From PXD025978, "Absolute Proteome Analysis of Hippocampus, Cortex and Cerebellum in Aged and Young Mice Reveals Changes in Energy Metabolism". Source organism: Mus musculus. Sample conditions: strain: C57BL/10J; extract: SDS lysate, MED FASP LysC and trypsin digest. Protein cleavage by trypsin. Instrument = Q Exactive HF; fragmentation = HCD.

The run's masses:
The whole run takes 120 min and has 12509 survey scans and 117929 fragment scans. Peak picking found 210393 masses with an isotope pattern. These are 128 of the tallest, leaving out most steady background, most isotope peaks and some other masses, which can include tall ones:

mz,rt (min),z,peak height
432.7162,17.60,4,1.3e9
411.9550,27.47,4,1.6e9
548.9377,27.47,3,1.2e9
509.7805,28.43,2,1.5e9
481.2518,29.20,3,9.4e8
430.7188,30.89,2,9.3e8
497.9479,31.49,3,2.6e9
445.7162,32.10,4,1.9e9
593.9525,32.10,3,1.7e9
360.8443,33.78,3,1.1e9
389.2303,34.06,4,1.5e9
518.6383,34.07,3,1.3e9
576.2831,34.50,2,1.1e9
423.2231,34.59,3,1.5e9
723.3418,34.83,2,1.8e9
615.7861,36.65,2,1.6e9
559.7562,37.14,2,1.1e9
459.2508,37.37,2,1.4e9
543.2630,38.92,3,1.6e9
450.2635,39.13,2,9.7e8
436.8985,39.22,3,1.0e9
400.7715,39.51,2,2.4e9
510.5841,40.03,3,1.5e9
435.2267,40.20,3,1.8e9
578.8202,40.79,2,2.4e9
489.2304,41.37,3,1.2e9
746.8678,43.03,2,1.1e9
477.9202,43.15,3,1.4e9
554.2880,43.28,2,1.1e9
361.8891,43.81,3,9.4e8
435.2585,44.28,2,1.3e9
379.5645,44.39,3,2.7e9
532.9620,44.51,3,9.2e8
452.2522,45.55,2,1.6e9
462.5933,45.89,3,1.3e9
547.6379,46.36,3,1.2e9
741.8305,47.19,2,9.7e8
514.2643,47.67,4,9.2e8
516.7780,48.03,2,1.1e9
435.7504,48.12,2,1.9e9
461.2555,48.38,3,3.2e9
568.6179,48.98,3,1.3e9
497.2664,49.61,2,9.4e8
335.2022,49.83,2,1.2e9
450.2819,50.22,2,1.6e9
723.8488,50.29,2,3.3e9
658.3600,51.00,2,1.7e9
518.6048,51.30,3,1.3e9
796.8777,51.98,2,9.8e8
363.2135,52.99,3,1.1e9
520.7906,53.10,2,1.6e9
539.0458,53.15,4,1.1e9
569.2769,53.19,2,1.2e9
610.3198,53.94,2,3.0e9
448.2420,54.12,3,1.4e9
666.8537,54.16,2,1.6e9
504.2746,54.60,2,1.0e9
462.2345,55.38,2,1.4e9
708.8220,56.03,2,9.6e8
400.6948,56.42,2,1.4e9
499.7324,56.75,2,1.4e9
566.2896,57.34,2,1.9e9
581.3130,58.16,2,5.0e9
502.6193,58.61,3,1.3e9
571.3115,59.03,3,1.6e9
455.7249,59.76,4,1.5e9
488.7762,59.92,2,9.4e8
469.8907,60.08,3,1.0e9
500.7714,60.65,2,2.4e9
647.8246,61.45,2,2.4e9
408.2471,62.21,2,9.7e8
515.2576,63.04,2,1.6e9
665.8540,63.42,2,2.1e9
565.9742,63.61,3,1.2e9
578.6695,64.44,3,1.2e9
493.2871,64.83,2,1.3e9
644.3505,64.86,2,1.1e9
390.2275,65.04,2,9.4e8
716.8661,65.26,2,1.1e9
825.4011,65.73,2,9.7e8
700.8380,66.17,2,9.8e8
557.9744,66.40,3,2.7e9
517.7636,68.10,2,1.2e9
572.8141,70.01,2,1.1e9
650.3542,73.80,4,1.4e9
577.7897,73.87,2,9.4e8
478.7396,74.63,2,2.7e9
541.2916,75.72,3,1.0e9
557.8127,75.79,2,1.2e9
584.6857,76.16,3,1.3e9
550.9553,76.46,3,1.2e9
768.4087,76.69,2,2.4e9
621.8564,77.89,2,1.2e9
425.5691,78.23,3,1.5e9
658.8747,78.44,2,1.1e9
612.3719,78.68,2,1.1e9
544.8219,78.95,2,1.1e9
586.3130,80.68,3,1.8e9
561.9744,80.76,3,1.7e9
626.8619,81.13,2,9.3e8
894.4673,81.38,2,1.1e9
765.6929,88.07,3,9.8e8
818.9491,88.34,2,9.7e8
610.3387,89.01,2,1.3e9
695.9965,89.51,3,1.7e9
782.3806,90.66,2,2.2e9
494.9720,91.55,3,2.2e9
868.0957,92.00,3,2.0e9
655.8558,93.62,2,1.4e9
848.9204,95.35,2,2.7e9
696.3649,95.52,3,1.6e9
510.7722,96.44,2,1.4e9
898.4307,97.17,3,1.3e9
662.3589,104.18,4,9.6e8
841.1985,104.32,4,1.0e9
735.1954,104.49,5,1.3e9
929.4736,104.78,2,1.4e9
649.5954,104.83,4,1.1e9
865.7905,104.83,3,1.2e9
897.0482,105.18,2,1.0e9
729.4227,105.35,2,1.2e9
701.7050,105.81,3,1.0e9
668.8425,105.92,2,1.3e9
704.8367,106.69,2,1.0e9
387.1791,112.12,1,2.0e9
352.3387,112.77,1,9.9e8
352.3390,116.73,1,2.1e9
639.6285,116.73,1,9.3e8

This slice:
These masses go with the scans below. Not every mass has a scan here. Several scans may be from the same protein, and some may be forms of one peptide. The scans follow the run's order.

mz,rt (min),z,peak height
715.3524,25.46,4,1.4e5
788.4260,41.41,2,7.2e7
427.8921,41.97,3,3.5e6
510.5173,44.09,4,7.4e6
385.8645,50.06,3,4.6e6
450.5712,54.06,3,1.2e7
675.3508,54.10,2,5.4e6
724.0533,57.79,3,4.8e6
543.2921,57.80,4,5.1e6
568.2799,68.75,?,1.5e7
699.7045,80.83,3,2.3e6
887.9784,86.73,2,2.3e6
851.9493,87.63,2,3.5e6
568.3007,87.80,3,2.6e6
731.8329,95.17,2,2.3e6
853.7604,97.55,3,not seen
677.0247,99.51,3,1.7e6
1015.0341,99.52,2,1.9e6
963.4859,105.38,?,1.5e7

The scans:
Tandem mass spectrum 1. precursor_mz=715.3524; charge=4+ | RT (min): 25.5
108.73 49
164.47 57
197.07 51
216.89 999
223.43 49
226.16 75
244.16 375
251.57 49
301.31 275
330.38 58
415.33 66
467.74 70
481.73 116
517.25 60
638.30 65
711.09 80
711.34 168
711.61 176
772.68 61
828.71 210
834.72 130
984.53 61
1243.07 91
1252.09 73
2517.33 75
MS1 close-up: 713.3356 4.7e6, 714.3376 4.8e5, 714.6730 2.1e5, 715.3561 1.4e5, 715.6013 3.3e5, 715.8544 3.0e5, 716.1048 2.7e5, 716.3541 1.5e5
Proposed peptide: RSVSHGSNHAQNAEEQRNEPSVSIPK
Conf.: highly likely
Protein: Protein PRRC2C (Prrc2c, Q3TLH4)
Assignments: y2 = 244.16; b7 = 711.34; b9++ = 481.73; b10++ = 517.25; b12++ = 638.30; b21+++ = 772.68; b23+++ = 834.72; y2-H2O = 226.16; b23-NH3++ = 1243.07; precursor-NH3++++ = 711.09

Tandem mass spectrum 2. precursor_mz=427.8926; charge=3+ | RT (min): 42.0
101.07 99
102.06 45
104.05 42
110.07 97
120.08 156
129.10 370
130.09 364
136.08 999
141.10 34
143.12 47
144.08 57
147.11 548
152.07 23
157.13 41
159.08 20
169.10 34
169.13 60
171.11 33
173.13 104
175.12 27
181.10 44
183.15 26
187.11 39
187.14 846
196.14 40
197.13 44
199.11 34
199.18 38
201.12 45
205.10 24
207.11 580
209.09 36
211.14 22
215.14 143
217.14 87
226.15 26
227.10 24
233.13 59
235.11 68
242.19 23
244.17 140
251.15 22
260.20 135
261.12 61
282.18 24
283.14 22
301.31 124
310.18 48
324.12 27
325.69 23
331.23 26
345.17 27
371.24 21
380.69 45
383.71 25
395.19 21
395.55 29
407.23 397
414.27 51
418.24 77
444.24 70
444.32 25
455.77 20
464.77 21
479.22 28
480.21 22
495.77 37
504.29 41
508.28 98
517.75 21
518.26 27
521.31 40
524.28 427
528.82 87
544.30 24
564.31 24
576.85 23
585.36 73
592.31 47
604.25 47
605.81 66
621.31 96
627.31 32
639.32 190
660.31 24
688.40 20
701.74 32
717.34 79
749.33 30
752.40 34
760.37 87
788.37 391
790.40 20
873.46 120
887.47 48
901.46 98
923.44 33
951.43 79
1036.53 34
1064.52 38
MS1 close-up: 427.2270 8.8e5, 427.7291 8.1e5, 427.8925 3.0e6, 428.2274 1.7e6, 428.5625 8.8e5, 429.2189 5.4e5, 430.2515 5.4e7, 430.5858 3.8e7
Proposed peptide: AYGCGRTELAIK
Conf.: almost certain
Protein: Vacuolar protein sorting-associated protein 16 homolog (Vps16, Q920Q4)
Assignments: y1 = 147.11; y2 = 260.20; y3 = 331.23; y4 = 444.32; y9++ = 495.77; y10++ = 524.28; y11++ = 605.81; b2 = 235.11; b9 = 951.43; y1-H2O = 129.10; y1-NH3 = 130.09; y2-H2O = 242.19; a2 = 207.11; a9 = 923.44; imm(E) = 102.06; imm(Y) = 136.08

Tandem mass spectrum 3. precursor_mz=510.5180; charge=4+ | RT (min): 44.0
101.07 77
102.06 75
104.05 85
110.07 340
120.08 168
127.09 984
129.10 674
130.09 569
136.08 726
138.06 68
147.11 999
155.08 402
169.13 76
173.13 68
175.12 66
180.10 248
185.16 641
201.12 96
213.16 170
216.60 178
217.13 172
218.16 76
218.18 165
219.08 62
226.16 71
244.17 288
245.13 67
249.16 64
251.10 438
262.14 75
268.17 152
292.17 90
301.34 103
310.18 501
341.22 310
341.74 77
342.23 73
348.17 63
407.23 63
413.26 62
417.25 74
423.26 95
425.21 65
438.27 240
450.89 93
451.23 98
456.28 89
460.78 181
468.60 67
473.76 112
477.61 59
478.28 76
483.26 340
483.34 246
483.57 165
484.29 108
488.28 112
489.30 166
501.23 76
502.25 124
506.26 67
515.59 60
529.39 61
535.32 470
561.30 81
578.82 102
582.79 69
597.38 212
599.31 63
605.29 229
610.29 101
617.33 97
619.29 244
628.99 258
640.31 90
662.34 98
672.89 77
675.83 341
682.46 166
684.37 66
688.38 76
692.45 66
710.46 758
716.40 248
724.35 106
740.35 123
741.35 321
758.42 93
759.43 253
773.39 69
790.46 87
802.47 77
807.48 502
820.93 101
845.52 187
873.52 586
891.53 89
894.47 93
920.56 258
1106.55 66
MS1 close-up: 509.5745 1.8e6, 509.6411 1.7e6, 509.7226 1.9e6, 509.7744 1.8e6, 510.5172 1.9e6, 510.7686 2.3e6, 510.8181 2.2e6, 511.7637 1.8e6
Proposed peptide: GPPFNQERGPSSHLPPPPK
Conf.: highly likely
Protein: Protein PRRC2C (Prrc2c, Q3TLH4)
Assignments: y1 = 147.11; y2 = 244.17; y3 = 341.22; y4 = 438.27; y5 = 535.32; y5++ = 268.17; y15++ = 820.93; y16++ = 894.47; y17+++ = 628.99; b2 = 155.08; b14+++ = 502.25; b17+++ = 599.31; y1-H2O = 129.10; y1-NH3 = 130.09; y2-H2O = 226.16; b12-NH3++ = 619.29; a2 = 127.09; precursor-NH3++++ = 506.26; PPP internal = 292.17; imm(Q) = 101.07; imm(E) = 102.06; imm(H) = 110.07; imm(F) = 120.08
Apparently also in the isolation window: VIDRILYK [z=2] - b2 = 213.16; y2 = 310.18; b5 = 597.38; y5 = 692.45; b6 = 710.46; y6 = 807.48; b7 = 873.52; y7 = 920.56

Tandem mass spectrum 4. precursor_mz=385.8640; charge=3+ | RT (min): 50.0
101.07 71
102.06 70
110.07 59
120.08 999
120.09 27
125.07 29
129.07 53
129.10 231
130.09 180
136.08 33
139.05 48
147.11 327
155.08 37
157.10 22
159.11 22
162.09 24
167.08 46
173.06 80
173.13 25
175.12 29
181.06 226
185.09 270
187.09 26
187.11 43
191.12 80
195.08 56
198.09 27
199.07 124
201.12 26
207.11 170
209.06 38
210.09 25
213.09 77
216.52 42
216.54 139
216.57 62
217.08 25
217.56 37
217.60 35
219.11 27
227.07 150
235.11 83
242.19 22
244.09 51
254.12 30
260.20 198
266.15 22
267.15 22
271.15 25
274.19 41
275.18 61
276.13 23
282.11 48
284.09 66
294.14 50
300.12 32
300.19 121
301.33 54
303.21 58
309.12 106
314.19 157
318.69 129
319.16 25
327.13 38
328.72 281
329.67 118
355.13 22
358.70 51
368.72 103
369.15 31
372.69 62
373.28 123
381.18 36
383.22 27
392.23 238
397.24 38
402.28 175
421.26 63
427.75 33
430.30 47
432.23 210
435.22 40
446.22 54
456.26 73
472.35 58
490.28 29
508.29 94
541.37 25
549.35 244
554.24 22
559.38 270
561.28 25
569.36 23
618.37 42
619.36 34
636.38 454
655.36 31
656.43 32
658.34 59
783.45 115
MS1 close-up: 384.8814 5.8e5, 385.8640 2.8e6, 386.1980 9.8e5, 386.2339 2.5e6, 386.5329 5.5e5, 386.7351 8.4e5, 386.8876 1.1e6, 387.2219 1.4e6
Proposed peptide: EDGAFSFVRK
Conf.: almost certain
Protein: Sorting nexin-17 (Snx17, Q8BVL3)
Assignments: y1 = 147.11; y2 = 303.21; y3 = 402.28; y4 = 549.35; y4++ = 275.18; y5 = 636.38; y5++ = 318.69; y6 = 783.45; y6++ = 392.23; y7++ = 427.75; y8++ = 456.26; y1-H2O = 129.10; y1-NH3 = 130.09; y5-H2O = 618.37; y5-NH3 = 619.36; y6-H2O++ = 383.22; b2-H2O = 227.07; b3-H2O = 284.09; b4-H2O = 355.13; a1 = 102.06; a2 = 217.08; DGA internal = 244.09; GAF internal = 276.13; SFVR internal = 490.28; imm(F) = 120.08
Apparently also in the isolation window: DPSVLIK [z=2] - b2 = 213.09; y2 = 260.20; b3 = 300.12; y3 = 373.28; y4 = 472.35; y5 = 559.38; y6 = 656.43

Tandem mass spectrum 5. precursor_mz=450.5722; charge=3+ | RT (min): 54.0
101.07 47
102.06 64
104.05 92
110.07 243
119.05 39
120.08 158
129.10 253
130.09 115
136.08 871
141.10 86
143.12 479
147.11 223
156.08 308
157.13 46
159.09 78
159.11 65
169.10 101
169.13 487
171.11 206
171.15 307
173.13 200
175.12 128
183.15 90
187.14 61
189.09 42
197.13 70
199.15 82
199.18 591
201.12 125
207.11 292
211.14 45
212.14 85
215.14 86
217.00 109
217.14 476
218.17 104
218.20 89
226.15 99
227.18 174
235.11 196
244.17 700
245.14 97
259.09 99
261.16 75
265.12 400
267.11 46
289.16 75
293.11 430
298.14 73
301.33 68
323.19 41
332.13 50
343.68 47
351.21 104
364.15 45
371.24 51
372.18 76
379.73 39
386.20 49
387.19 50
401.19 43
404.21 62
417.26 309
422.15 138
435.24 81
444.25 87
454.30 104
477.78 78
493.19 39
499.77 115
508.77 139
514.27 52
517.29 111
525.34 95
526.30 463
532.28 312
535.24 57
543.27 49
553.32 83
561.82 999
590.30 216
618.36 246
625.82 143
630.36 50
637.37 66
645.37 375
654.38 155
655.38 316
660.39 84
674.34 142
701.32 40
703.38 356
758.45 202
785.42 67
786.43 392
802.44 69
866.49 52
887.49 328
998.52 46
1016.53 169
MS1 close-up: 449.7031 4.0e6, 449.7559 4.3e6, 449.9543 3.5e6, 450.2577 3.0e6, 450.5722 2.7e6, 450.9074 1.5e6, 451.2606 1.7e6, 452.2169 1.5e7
Proposed peptide: VAYEELLDNRK
Conf.: almost certain
Protein: Isoform 2 of Seizure 6-like protein 2 (Sez6l2, Q4V9Z5-2) (or a close relative)
Assignments: y1 = 147.11; y3 = 417.26; y4 = 532.28; y5 = 645.37; y5++ = 323.19; y6 = 758.45; y6++ = 379.73; y7 = 887.49; y7++ = 444.25; y8 = 1016.53; y8++ = 508.77; y9++ = 590.30; y10++ = 625.82; b2 = 171.11; y1-H2O = 129.10; y1-NH3 = 130.09; y4-H2O = 514.27; y7-H2O++ = 435.24; y8-H2O = 998.52; y8-H2O++ = 499.77; a2 = 143.12; AYE internal = 364.15; YEE internal = 422.15; AYEE internal = 493.19; imm(E) = 102.06; imm(Y) = 136.08
Apparently also in the isolation window: IMEAPIPK [z=2] - y2 = 244.17; y4 = 454.30; y5 = 525.34; y6 = 654.38; y7 = 785.42

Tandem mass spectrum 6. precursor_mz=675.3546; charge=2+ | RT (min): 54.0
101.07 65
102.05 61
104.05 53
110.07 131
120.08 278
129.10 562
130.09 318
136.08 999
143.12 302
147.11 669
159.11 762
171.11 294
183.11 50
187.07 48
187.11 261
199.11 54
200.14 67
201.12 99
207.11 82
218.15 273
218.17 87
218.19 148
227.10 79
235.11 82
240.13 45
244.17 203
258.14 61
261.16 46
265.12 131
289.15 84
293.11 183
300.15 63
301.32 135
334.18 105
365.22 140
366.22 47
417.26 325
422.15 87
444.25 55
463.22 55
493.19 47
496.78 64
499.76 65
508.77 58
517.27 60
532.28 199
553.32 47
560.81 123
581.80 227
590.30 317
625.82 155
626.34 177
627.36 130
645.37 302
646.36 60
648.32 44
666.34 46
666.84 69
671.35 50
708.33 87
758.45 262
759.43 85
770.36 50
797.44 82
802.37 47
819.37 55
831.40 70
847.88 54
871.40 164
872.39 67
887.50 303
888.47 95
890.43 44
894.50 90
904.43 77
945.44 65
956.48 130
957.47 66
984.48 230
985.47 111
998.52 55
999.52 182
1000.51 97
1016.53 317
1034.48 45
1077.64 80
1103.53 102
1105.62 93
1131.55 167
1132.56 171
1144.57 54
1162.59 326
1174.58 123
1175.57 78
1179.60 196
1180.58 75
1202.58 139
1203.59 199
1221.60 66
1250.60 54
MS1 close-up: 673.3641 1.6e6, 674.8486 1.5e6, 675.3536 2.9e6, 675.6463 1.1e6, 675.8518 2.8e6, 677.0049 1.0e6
The same neutral mass as scan 5, in a different charge state and at about the same time. Recurring here: scan 5's y5, y6, y7, y7++, y8, y8++, y9++ and y10++.
Proposed peptide: VAYEELLDNRK
Conf.: almost certain
Protein: Isoform 2 of Seizure 6-like protein 2 (Sez6l2, Q4V9Z5-2) (or a close relative)
Assignments: y1 = 147.11; y3 = 417.26; y4 = 532.28; y5 = 645.37; y6 = 758.45; y7 = 887.50; y7++ = 444.25; y8 = 1016.53; y8++ = 508.77; y9 = 1179.60; y9++ = 590.30; y10++ = 625.82; b2 = 171.11; b3 = 334.18; b4 = 463.22; b10 = 1203.59; y1-H2O = 129.10; y1-NH3 = 130.09; y5-H2O = 627.36; y8-H2O = 998.52; y8-H2O++ = 499.76; y9-NH3++ = 581.80; a2 = 143.12; precursor-NH3++ = 666.84; AY-CO internal = 207.11; AY internal = 235.11; YE-CO internal = 265.12; YE internal = 293.11; YEE internal = 422.15; imm(E) = 102.05; imm(Y) = 136.08

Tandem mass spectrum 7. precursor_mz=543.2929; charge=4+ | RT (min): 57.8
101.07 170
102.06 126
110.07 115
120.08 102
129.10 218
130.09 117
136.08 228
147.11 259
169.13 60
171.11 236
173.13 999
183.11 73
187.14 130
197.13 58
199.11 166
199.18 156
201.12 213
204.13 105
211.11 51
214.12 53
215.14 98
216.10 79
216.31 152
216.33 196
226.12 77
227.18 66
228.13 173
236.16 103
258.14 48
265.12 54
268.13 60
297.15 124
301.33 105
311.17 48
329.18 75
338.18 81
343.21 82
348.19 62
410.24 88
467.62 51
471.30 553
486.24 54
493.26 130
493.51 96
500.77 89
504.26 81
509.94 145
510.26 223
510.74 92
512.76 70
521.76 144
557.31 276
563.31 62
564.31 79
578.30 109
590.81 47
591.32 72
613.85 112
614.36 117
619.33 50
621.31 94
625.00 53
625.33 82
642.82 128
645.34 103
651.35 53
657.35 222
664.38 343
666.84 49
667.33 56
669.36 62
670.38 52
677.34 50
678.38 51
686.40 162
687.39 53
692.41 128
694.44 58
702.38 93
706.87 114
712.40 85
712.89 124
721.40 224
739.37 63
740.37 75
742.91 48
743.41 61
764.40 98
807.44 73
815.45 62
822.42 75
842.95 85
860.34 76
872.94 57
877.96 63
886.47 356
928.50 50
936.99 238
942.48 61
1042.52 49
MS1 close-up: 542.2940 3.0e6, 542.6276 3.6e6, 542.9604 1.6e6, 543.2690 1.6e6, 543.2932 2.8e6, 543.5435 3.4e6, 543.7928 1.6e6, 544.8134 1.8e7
Proposed peptide: SLPTSAEERISALESQPARK
Conf.: almost certain
Protein: Protein PRRC2C (Prrc2c, Q3TLH4)
Assignments: y1 = 147.11; y4 = 471.30; y4++ = 236.16; y6 = 686.40; y13++ = 742.91; y14++ = 807.44; y15++ = 842.95; y16++ = 886.47; y16+++ = 591.32; y17++ = 936.99; y17+++ = 625.00; y18+++ = 657.35; y18++++ = 493.26; b2 = 201.12; b9++ = 486.24; y1-H2O = 129.10; y1-NH3 = 130.09; y6-NH3 = 669.36; y16-NH3++ = 877.96; b2-H2O = 183.11; a2 = 173.13; QPA internal = 297.15; imm(Q) = 101.07; imm(E) = 102.06; y18++++ isotope = 493.51; y17+++ isotope = 625.33; y13++ isotope = 743.41

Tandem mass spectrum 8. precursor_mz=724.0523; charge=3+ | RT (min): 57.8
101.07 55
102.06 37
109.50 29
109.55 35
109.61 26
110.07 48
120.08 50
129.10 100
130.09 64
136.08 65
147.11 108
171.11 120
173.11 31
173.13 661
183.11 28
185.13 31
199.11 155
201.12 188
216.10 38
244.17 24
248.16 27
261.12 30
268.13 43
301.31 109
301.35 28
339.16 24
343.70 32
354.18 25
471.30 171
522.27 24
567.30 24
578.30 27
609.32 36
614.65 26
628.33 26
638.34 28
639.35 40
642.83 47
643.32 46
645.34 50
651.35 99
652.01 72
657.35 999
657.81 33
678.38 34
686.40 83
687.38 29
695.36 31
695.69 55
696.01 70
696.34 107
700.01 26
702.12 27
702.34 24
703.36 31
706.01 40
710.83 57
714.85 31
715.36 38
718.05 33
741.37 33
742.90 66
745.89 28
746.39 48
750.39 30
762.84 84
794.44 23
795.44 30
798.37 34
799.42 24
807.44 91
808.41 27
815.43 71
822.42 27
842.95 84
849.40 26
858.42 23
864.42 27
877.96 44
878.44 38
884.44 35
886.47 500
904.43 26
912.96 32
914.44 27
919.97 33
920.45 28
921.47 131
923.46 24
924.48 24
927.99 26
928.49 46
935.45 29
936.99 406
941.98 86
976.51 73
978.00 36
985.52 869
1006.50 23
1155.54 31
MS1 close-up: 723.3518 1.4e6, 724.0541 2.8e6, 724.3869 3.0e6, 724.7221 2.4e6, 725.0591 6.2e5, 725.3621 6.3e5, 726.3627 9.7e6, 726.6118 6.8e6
Same neutral mass as scan 7, at another charge and at about the same time. Shared peaks include scan 7's y4, y6, y13++, y14++, y15++, y16++, y17++ and y18+++.
Proposed peptide: SLPTSAEERISALESQPARK
Conf.: almost certain
Protein: Protein PRRC2C (Prrc2c, Q3TLH4)
Assignments: y1 = 147.11; y4 = 471.30; y6 = 686.40; y6++ = 343.70; y7 = 815.43; y12++ = 678.38; y13++ = 742.90; y14++ = 807.44; y15++ = 842.95; y16++ = 886.47; y17++ = 936.99; y18++ = 985.52; y18+++ = 657.35; b2 = 201.12; y1-H2O = 129.10; y1-NH3 = 130.09; y16-NH3++ = 877.96; y17-H2O++ = 927.99; y18-H2O++ = 976.51; b2-H2O = 183.11; a2 = 173.13; precursor-H2O+++ = 718.05; PT-CO internal = 171.11; AL internal = 185.13; PT internal = 199.11; SQ internal = 216.10; imm(Q) = 101.07; imm(E) = 102.06; y17-H2O++ isotope = 928.49

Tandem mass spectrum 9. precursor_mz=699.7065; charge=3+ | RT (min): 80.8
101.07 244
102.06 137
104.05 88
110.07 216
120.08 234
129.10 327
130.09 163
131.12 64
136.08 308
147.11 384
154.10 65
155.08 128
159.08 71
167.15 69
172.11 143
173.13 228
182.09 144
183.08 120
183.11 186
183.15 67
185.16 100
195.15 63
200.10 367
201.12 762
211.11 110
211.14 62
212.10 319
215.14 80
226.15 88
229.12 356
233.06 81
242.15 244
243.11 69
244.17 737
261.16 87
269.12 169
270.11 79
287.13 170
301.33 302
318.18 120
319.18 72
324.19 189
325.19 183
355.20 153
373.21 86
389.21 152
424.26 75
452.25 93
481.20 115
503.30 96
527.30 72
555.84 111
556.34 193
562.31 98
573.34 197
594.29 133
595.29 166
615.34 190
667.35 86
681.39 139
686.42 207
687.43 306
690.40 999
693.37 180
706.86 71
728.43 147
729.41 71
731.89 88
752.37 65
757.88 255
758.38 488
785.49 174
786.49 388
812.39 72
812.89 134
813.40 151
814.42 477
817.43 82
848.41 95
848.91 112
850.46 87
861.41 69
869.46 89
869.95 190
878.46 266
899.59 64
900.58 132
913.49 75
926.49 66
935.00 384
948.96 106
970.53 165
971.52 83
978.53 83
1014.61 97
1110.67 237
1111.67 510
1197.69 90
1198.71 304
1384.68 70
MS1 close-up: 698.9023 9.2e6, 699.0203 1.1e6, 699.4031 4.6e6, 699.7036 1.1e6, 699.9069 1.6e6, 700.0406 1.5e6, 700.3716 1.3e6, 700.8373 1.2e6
Proposed peptide: EVLQLERQMGGQLLEEPK
Conf.: almost certain
Protein: Netrin receptor UNC5C (Unc5c, O08747)
Assignments: y1 = 147.11; y2 = 244.17; y3 = 373.21; y5 = 615.34; y9 = 970.53; y12++ = 693.37; y13++ = 757.88; y14++ = 814.42; y15++ = 878.46; y16++ = 935.00; b2 = 229.12; y1-H2O = 129.10; y1-NH3 = 130.09; y2-H2O = 226.15; y3-H2O = 355.20; y15-H2O++ = 869.46; y15-NH3++ = 869.95; y16-NH3++ = 926.49; b2-H2O = 211.11; b3-H2O = 324.19; b4-H2O = 452.25; b8-H2O = 978.53; a1 = 102.06; a2 = 201.12; GGQ internal = 243.11; imm(Q) = 101.07; imm(M) = 104.05

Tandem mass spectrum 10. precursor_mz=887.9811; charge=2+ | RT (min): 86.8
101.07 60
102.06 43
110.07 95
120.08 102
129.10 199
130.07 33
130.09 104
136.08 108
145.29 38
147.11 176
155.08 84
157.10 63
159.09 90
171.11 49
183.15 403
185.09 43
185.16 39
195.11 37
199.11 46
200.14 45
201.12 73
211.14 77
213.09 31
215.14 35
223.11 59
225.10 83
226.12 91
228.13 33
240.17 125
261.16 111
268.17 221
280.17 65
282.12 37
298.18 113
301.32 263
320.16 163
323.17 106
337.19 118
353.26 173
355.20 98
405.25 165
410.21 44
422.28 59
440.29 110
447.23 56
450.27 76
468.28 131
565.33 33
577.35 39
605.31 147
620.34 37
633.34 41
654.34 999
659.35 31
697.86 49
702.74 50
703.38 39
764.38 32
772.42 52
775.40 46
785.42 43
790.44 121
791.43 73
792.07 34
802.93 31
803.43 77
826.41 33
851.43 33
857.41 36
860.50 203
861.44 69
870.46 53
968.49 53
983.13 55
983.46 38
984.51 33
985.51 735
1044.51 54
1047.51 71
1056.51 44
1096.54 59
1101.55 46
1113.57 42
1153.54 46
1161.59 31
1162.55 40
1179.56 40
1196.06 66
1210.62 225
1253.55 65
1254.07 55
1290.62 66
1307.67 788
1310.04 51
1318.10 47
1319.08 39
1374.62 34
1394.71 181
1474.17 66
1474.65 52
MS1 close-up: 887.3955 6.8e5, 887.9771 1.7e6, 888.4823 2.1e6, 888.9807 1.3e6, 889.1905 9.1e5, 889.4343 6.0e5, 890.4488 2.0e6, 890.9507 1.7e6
Proposed peptide: LGPISPPQPPSVSAWNK
Conf.: almost certain
Protein: Protein PRRC2C (Prrc2c, Q3TLH4)
Assignments: y1 = 147.11; y2 = 261.16; y3 = 447.23; y9 = 985.51; y10 = 1113.57; y11 = 1210.62; y12 = 1307.67; y12++ = 654.34; y13 = 1394.71; y13++ = 697.86; y15++ = 802.93; b2 = 171.11; b3 = 268.17; b5 = 468.28; b6 = 565.33; b8 = 790.44; y1-H2O = 129.10; y1-NH3 = 130.09; y9-NH3 = 968.49; y10-NH3 = 1096.54; b5-H2O = 450.27; a3 = 240.17; a5 = 440.29; GP internal = 155.08; SP-CO internal = 157.10; PI-CO internal = 183.15; SP internal = 185.09; PP internal = 195.11; IS internal = 201.12; PI internal = 211.14; PQ internal = 226.12; PIS-H2O internal = 280.17; PIS internal = 298.18; PPQ internal = 323.17; GPIS internal = 355.20; PISPPQ internal = 620.34; imm(Q) = 101.07; imm(W) = 159.09

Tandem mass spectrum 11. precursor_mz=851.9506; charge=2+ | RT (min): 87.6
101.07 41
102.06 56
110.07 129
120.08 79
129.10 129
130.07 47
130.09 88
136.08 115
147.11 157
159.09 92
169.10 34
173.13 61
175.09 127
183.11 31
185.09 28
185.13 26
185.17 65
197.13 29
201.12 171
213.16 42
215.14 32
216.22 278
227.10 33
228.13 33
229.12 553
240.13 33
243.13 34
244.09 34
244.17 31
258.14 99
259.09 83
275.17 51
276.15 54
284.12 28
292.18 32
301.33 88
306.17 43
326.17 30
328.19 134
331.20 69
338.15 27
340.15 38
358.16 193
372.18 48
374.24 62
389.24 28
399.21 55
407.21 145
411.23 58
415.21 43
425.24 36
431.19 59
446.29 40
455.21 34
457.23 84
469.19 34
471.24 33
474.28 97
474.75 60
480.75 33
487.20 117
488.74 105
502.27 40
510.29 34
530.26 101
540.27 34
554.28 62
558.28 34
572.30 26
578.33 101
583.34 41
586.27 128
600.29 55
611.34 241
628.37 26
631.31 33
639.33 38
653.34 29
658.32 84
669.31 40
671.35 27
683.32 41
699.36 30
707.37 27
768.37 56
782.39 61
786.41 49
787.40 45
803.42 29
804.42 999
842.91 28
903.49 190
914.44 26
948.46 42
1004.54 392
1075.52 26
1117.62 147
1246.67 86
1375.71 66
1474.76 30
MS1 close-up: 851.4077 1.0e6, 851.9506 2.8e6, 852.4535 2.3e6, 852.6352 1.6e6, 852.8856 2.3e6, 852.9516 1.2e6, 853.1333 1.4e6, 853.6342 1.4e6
Proposed peptide: VEVEEITVPEGFVQK
Conf.: almost certain
Protein: L-fucose kinase (Fcsk, Q7TMC8)
Assignments: y1 = 147.11; y2 = 275.17; y3 = 374.24; y5 = 578.33; y6 = 707.37; y7 = 804.42; y8 = 903.49; y9 = 1004.54; y10 = 1117.62; y11 = 1246.67; y12 = 1375.71; b2 = 229.12; b3 = 328.19; b4 = 457.23; b5 = 586.27; b6 = 699.36; y1-H2O = 129.10; y1-NH3 = 130.09; y2-NH3 = 258.14; y7-H2O = 786.41; y7-NH3 = 787.40; b7-H2O = 782.39; a2 = 201.12; a5 = 558.28; VP internal = 197.13; IT internal = 215.14; PE internal = 227.10; VQ internal = 228.13; EI internal = 243.13; EE internal = 259.09; PEG internal = 284.12; VPE internal = 326.17; EVE-H2O internal = 340.15; EVE internal = 358.16; EEI internal = 372.18; PEGF internal = 431.19; VEEI internal = 471.24; EVEE internal = 487.20; PEGFV internal = 530.26; PEGFVQ internal = 658.32; imm(Q) = 101.07; imm(E) = 102.06; imm(F) = 120.08

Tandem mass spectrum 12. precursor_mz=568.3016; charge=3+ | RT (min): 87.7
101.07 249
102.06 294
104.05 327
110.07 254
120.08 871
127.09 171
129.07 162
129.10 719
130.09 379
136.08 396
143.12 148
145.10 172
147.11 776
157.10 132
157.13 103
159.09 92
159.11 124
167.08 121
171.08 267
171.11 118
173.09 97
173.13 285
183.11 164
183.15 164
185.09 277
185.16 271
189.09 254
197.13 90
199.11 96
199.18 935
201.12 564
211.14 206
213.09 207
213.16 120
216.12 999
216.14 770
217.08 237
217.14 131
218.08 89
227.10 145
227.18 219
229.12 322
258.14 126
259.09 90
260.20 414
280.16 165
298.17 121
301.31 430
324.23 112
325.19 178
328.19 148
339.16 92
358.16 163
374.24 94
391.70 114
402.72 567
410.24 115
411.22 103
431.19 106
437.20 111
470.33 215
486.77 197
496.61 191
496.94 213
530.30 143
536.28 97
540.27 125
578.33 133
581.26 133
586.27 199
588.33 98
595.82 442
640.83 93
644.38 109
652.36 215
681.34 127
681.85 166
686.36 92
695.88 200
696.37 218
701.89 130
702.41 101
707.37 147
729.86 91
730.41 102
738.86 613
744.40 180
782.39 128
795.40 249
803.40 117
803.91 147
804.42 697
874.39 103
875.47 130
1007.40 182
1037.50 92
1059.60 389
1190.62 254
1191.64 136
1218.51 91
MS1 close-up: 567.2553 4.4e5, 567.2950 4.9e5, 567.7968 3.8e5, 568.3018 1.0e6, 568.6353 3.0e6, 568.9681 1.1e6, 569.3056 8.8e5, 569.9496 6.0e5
The same neutral mass as scan 11, at another charge and at about the same time. The peaks in common include scan 11's b2, b3, b5, y1, y3, y5, y6 and y7.
Proposed peptide: VEVEEITVPEGFVQK
Conf.: almost certain
Protein: L-fucose kinase (Fcsk, Q7TMC8)
Assignments: y1 = 147.11; y3 = 374.24; y5 = 578.33; y6 = 707.37; y7 = 804.42; y7++ = 402.72; b2 = 229.12; b3 = 328.19; b5 = 586.27; y1-H2O = 129.10; y1-NH3 = 130.09; y2-NH3 = 258.14; b6-H2O = 681.34; b7-H2O = 782.39; a2 = 201.12; TVP-H2O internal = 280.16; TVP internal = 298.17; EVE internal = 358.16; PEGF internal = 431.19; imm(Q) = 101.07; imm(E) = 102.06; imm(F) = 120.08

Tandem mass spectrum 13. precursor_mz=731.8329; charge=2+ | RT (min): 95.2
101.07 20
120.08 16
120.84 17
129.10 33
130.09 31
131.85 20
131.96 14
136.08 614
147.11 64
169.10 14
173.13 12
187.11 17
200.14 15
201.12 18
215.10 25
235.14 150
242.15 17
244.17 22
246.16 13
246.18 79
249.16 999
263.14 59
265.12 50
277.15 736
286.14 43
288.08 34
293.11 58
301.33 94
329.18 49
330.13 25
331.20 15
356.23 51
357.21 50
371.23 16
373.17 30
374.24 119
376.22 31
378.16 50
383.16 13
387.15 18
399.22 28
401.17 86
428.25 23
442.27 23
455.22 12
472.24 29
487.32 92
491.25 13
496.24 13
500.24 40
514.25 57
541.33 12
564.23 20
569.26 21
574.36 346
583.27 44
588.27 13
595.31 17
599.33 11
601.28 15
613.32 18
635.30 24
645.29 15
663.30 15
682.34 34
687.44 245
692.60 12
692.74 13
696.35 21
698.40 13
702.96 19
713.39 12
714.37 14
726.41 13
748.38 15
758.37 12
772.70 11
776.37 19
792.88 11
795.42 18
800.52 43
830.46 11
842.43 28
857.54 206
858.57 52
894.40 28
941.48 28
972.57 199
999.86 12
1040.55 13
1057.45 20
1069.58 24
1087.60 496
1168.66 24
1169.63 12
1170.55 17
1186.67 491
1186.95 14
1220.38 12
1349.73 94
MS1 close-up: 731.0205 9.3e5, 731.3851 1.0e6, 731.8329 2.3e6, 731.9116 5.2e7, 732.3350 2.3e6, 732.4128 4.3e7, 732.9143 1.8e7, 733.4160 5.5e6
Proposed peptide: YELYSMDWDLK
Conf.: highly likely
Protein: Vacuolar protein sorting-associated protein 16 homolog (Vps16, Q920Q4)
Assignments: y1 = 147.11; y7 = 894.40; y8 = 1057.45; y9 = 1170.55; b2 = 293.11; b4 = 569.26; y1-H2O = 129.10; y1-NH3 = 130.09; y3-H2O = 357.21; a2 = 265.12; imm(Y) = 136.08

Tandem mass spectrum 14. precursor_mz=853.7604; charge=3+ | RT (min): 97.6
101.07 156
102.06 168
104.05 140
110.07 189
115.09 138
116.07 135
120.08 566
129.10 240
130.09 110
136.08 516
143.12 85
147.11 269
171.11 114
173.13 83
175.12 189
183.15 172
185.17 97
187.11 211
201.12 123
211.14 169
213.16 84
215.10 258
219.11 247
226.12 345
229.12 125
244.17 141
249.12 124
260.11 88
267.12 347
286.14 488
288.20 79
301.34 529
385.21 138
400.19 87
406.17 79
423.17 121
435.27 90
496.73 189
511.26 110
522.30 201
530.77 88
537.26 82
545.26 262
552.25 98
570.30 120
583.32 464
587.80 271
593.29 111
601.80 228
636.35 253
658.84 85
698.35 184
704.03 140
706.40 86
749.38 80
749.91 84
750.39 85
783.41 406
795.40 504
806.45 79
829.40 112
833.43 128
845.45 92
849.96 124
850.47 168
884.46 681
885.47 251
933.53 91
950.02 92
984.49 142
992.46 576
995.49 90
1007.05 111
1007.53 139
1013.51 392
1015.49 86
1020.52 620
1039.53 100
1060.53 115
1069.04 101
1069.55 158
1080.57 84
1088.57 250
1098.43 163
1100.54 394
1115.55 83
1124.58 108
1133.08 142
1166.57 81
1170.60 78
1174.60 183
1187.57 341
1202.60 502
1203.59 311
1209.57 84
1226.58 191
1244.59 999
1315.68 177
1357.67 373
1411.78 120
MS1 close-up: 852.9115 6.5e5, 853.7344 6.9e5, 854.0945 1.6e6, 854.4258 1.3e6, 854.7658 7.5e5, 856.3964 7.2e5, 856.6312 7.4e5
Proposed peptide: YMQAVRQDPLLGSSETFNSFLR
Conf.: almost certain
Protein: Sorting nexin-17 (Snx17, Q8BVL3)
Assignments: y1 = 175.12; y2 = 288.20; y3 = 435.27; y4 = 522.30; y5 = 636.35; y6 = 783.41; y7 = 884.46; y8 = 1013.51; y9 = 1100.54; y10 = 1187.57; y11 = 1244.59; y12 = 1357.67; y19++ = 1069.04; y20++ = 1133.08; b3 = 423.17; b6 = 749.38; b8 = 992.46; b8++ = 496.73; b9++ = 545.26; b10 = 1202.60; b10++ = 601.80; b11 = 1315.68; y8-H2O = 995.49; y11-H2O = 1226.58; y19-NH3++ = 1060.53; y20-NH3++ = 1124.58; b10-NH3++ = 593.29; b15-H2O++ = 829.40; a2 = 267.12; a10 = 1174.60; AV-CO internal = 143.12; AV internal = 171.11; PL-CO internal = 183.15; PL internal = 211.14; TF internal = 249.12; MQ internal = 260.11; imm(Q) = 101.07; imm(E) = 102.06; imm(M) = 104.05; imm(F) = 120.08; imm(Y) = 136.08; y19++ isotope = 1069.55

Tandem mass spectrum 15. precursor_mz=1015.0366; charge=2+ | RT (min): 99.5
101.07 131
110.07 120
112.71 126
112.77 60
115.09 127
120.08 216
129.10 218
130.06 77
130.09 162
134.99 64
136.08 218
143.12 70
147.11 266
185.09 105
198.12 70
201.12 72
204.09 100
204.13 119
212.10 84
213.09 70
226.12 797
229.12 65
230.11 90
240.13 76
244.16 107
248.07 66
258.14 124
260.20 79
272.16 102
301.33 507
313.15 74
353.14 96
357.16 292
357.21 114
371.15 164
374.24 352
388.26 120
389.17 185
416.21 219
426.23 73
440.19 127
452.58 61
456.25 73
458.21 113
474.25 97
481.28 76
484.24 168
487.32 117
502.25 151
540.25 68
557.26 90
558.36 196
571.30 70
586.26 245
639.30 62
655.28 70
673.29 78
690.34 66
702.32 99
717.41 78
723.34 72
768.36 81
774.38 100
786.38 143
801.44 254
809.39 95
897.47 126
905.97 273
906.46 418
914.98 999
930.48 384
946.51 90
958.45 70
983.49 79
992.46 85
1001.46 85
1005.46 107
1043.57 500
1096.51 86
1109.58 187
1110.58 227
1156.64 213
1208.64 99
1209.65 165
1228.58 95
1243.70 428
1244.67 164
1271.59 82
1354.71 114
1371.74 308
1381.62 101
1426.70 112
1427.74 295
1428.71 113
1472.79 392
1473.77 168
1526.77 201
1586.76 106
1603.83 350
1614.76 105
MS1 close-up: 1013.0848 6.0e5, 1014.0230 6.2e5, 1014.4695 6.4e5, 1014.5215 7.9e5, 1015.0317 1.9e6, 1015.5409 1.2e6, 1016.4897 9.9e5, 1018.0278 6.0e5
Proposed peptide: LSPQMTQSLLENEALNLK
Conf.: almost certain
Protein: Netrin receptor UNC5C (Unc5c, O08747)
Assignments: y1 = 147.11; y2 = 260.20; y3 = 374.24; y4 = 487.32; y5 = 558.36; y7 = 801.44; y8 = 930.48; y9 = 1043.57; y10 = 1156.64; y11 = 1243.70; y12 = 1371.74; y13 = 1472.79; y14 = 1603.83; y16++ = 914.98; b2 = 201.12; b4 = 426.23; b5 = 557.26; b7 = 786.38; y1-H2O = 129.10; y1-NH3 = 130.09; y3-NH3 = 357.21; y12-NH3 = 1354.71; y16-H2O++ = 905.97; y16-NH3++ = 906.46; b5-NH3 = 540.25; b7-H2O = 768.36; SPQ internal = 313.15; PQM internal = 357.16; PQMT internal = 458.21; PQMTQ internal = 586.26; imm(Q) = 101.07

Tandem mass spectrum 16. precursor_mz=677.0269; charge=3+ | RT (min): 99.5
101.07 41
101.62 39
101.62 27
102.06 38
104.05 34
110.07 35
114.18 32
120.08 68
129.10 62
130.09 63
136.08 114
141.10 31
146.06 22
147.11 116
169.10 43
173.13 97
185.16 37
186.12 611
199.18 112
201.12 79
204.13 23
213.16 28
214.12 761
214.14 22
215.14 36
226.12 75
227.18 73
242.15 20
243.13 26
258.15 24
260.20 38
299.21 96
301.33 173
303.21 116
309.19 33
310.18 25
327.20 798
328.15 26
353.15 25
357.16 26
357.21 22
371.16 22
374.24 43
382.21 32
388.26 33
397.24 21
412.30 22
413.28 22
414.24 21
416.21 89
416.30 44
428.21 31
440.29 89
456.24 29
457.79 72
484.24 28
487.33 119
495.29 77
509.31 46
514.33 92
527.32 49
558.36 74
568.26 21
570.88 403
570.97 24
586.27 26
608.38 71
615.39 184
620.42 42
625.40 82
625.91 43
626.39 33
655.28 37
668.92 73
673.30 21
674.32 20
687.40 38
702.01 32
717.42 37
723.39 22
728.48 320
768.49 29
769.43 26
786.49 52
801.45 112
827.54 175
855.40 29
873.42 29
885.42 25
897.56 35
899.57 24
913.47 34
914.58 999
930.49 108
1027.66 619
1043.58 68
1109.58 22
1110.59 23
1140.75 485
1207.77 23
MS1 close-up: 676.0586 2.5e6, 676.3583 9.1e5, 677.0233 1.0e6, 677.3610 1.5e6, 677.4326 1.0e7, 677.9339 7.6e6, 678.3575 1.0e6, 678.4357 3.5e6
The same neutral mass as scan 15, at another charge and at about the same time. Shared peaks include that scan's y1, y2, y3, y4, y5, y7, y8 and y9.
Proposed peptide: LSPQMTQSLLENEALNLK
Conf.: highly likely
Protein: Netrin receptor UNC5C (Unc5c, O08747)
Assignments: y1 = 147.11; y2 = 260.20; y3 = 374.24; y4 = 487.33; y5 = 558.36; y6 = 687.40; y7 = 801.45; y8 = 930.49; y9 = 1043.58; b2 = 201.12; b8 = 873.42; y1-H2O = 129.10; y1-NH3 = 130.09; y3-NH3 = 357.21; y8-NH3 = 913.47; b8-H2O = 855.40; a2 = 173.13; imm(Q) = 101.07; imm(E) = 102.06; imm(M) = 104.05
Apparently also in the isolation window: NVLISVLQAIRK [z=2] - b2 = 214.12; y2 = 303.21; b3 = 327.20; y3 = 416.30; b4 = 440.29; b5 = 527.32; y5 = 615.39; b6 = 626.39; y6 = 728.48; y7 = 827.54; y8 = 914.58; y9 = 1027.66; y10 = 1140.75

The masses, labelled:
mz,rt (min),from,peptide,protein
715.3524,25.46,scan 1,RSVSHGSNHAQNAEEQRNEPSVSIPK,Prrc2c
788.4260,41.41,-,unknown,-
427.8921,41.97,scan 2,AYGCGRTELAIK,Vps16
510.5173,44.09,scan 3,GPPFNQERGPSSHLPPPPK,Prrc2c
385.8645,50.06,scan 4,EDGAFSFVRK,Snx17
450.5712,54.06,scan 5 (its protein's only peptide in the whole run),VAYEELLDNRK,Sez6l2 (or a close relative) (rests on one peptide)
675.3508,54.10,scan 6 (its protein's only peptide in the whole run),VAYEELLDNRK,Sez6l2 (or a close relative) (rests on one peptide)
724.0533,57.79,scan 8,SLPTSAEERISALESQPARK,Prrc2c
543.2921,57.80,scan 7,SLPTSAEERISALESQPARK,Prrc2c
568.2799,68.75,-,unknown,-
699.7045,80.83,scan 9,EVLQLERQMGGQLLEEPK,Unc5c
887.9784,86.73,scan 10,LGPISPPQPPSVSAWNK,Prrc2c
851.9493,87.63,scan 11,VEVEEITVPEGFVQK,Fcsk
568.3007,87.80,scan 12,VEVEEITVPEGFVQK,Fcsk
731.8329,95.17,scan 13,YELYSMDWDLK,Vps16
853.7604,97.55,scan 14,YMQAVRQDPLLGSSETFNSFLR,Snx17
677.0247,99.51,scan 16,LSPQMTQSLLENEALNLK,Unc5c
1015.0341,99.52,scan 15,LSPQMTQSLLENEALNLK,Unc5c
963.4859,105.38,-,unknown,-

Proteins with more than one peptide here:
- Scans 1, 3, 7, 8 and 10: 4 peptides of Protein PRRC2C (Prrc2c, Q3TLH4). These scans cover residues 394-412, 878-923 and 1961-1977 of its 2846 residues.
- Scans 2 and 13: 2 peptides of Vacuolar protein sorting-associated protein 16 homolog (Vps16, Q920Q4). These scans cover residues 20-30 and 526-537 of its 839 residues.
- Scans 4 and 14: 2 peptides of Sorting nexin-17 (Snx17, Q8BVL3). These scans cover residues 82-103 and 169-178 of its 470 residues.
- Scans 9, 15 and 16: 2 peptides of Netrin receptor UNC5C (Unc5c, O08747). These scans cover residues 501-518 and 713-730 of its 931 residues.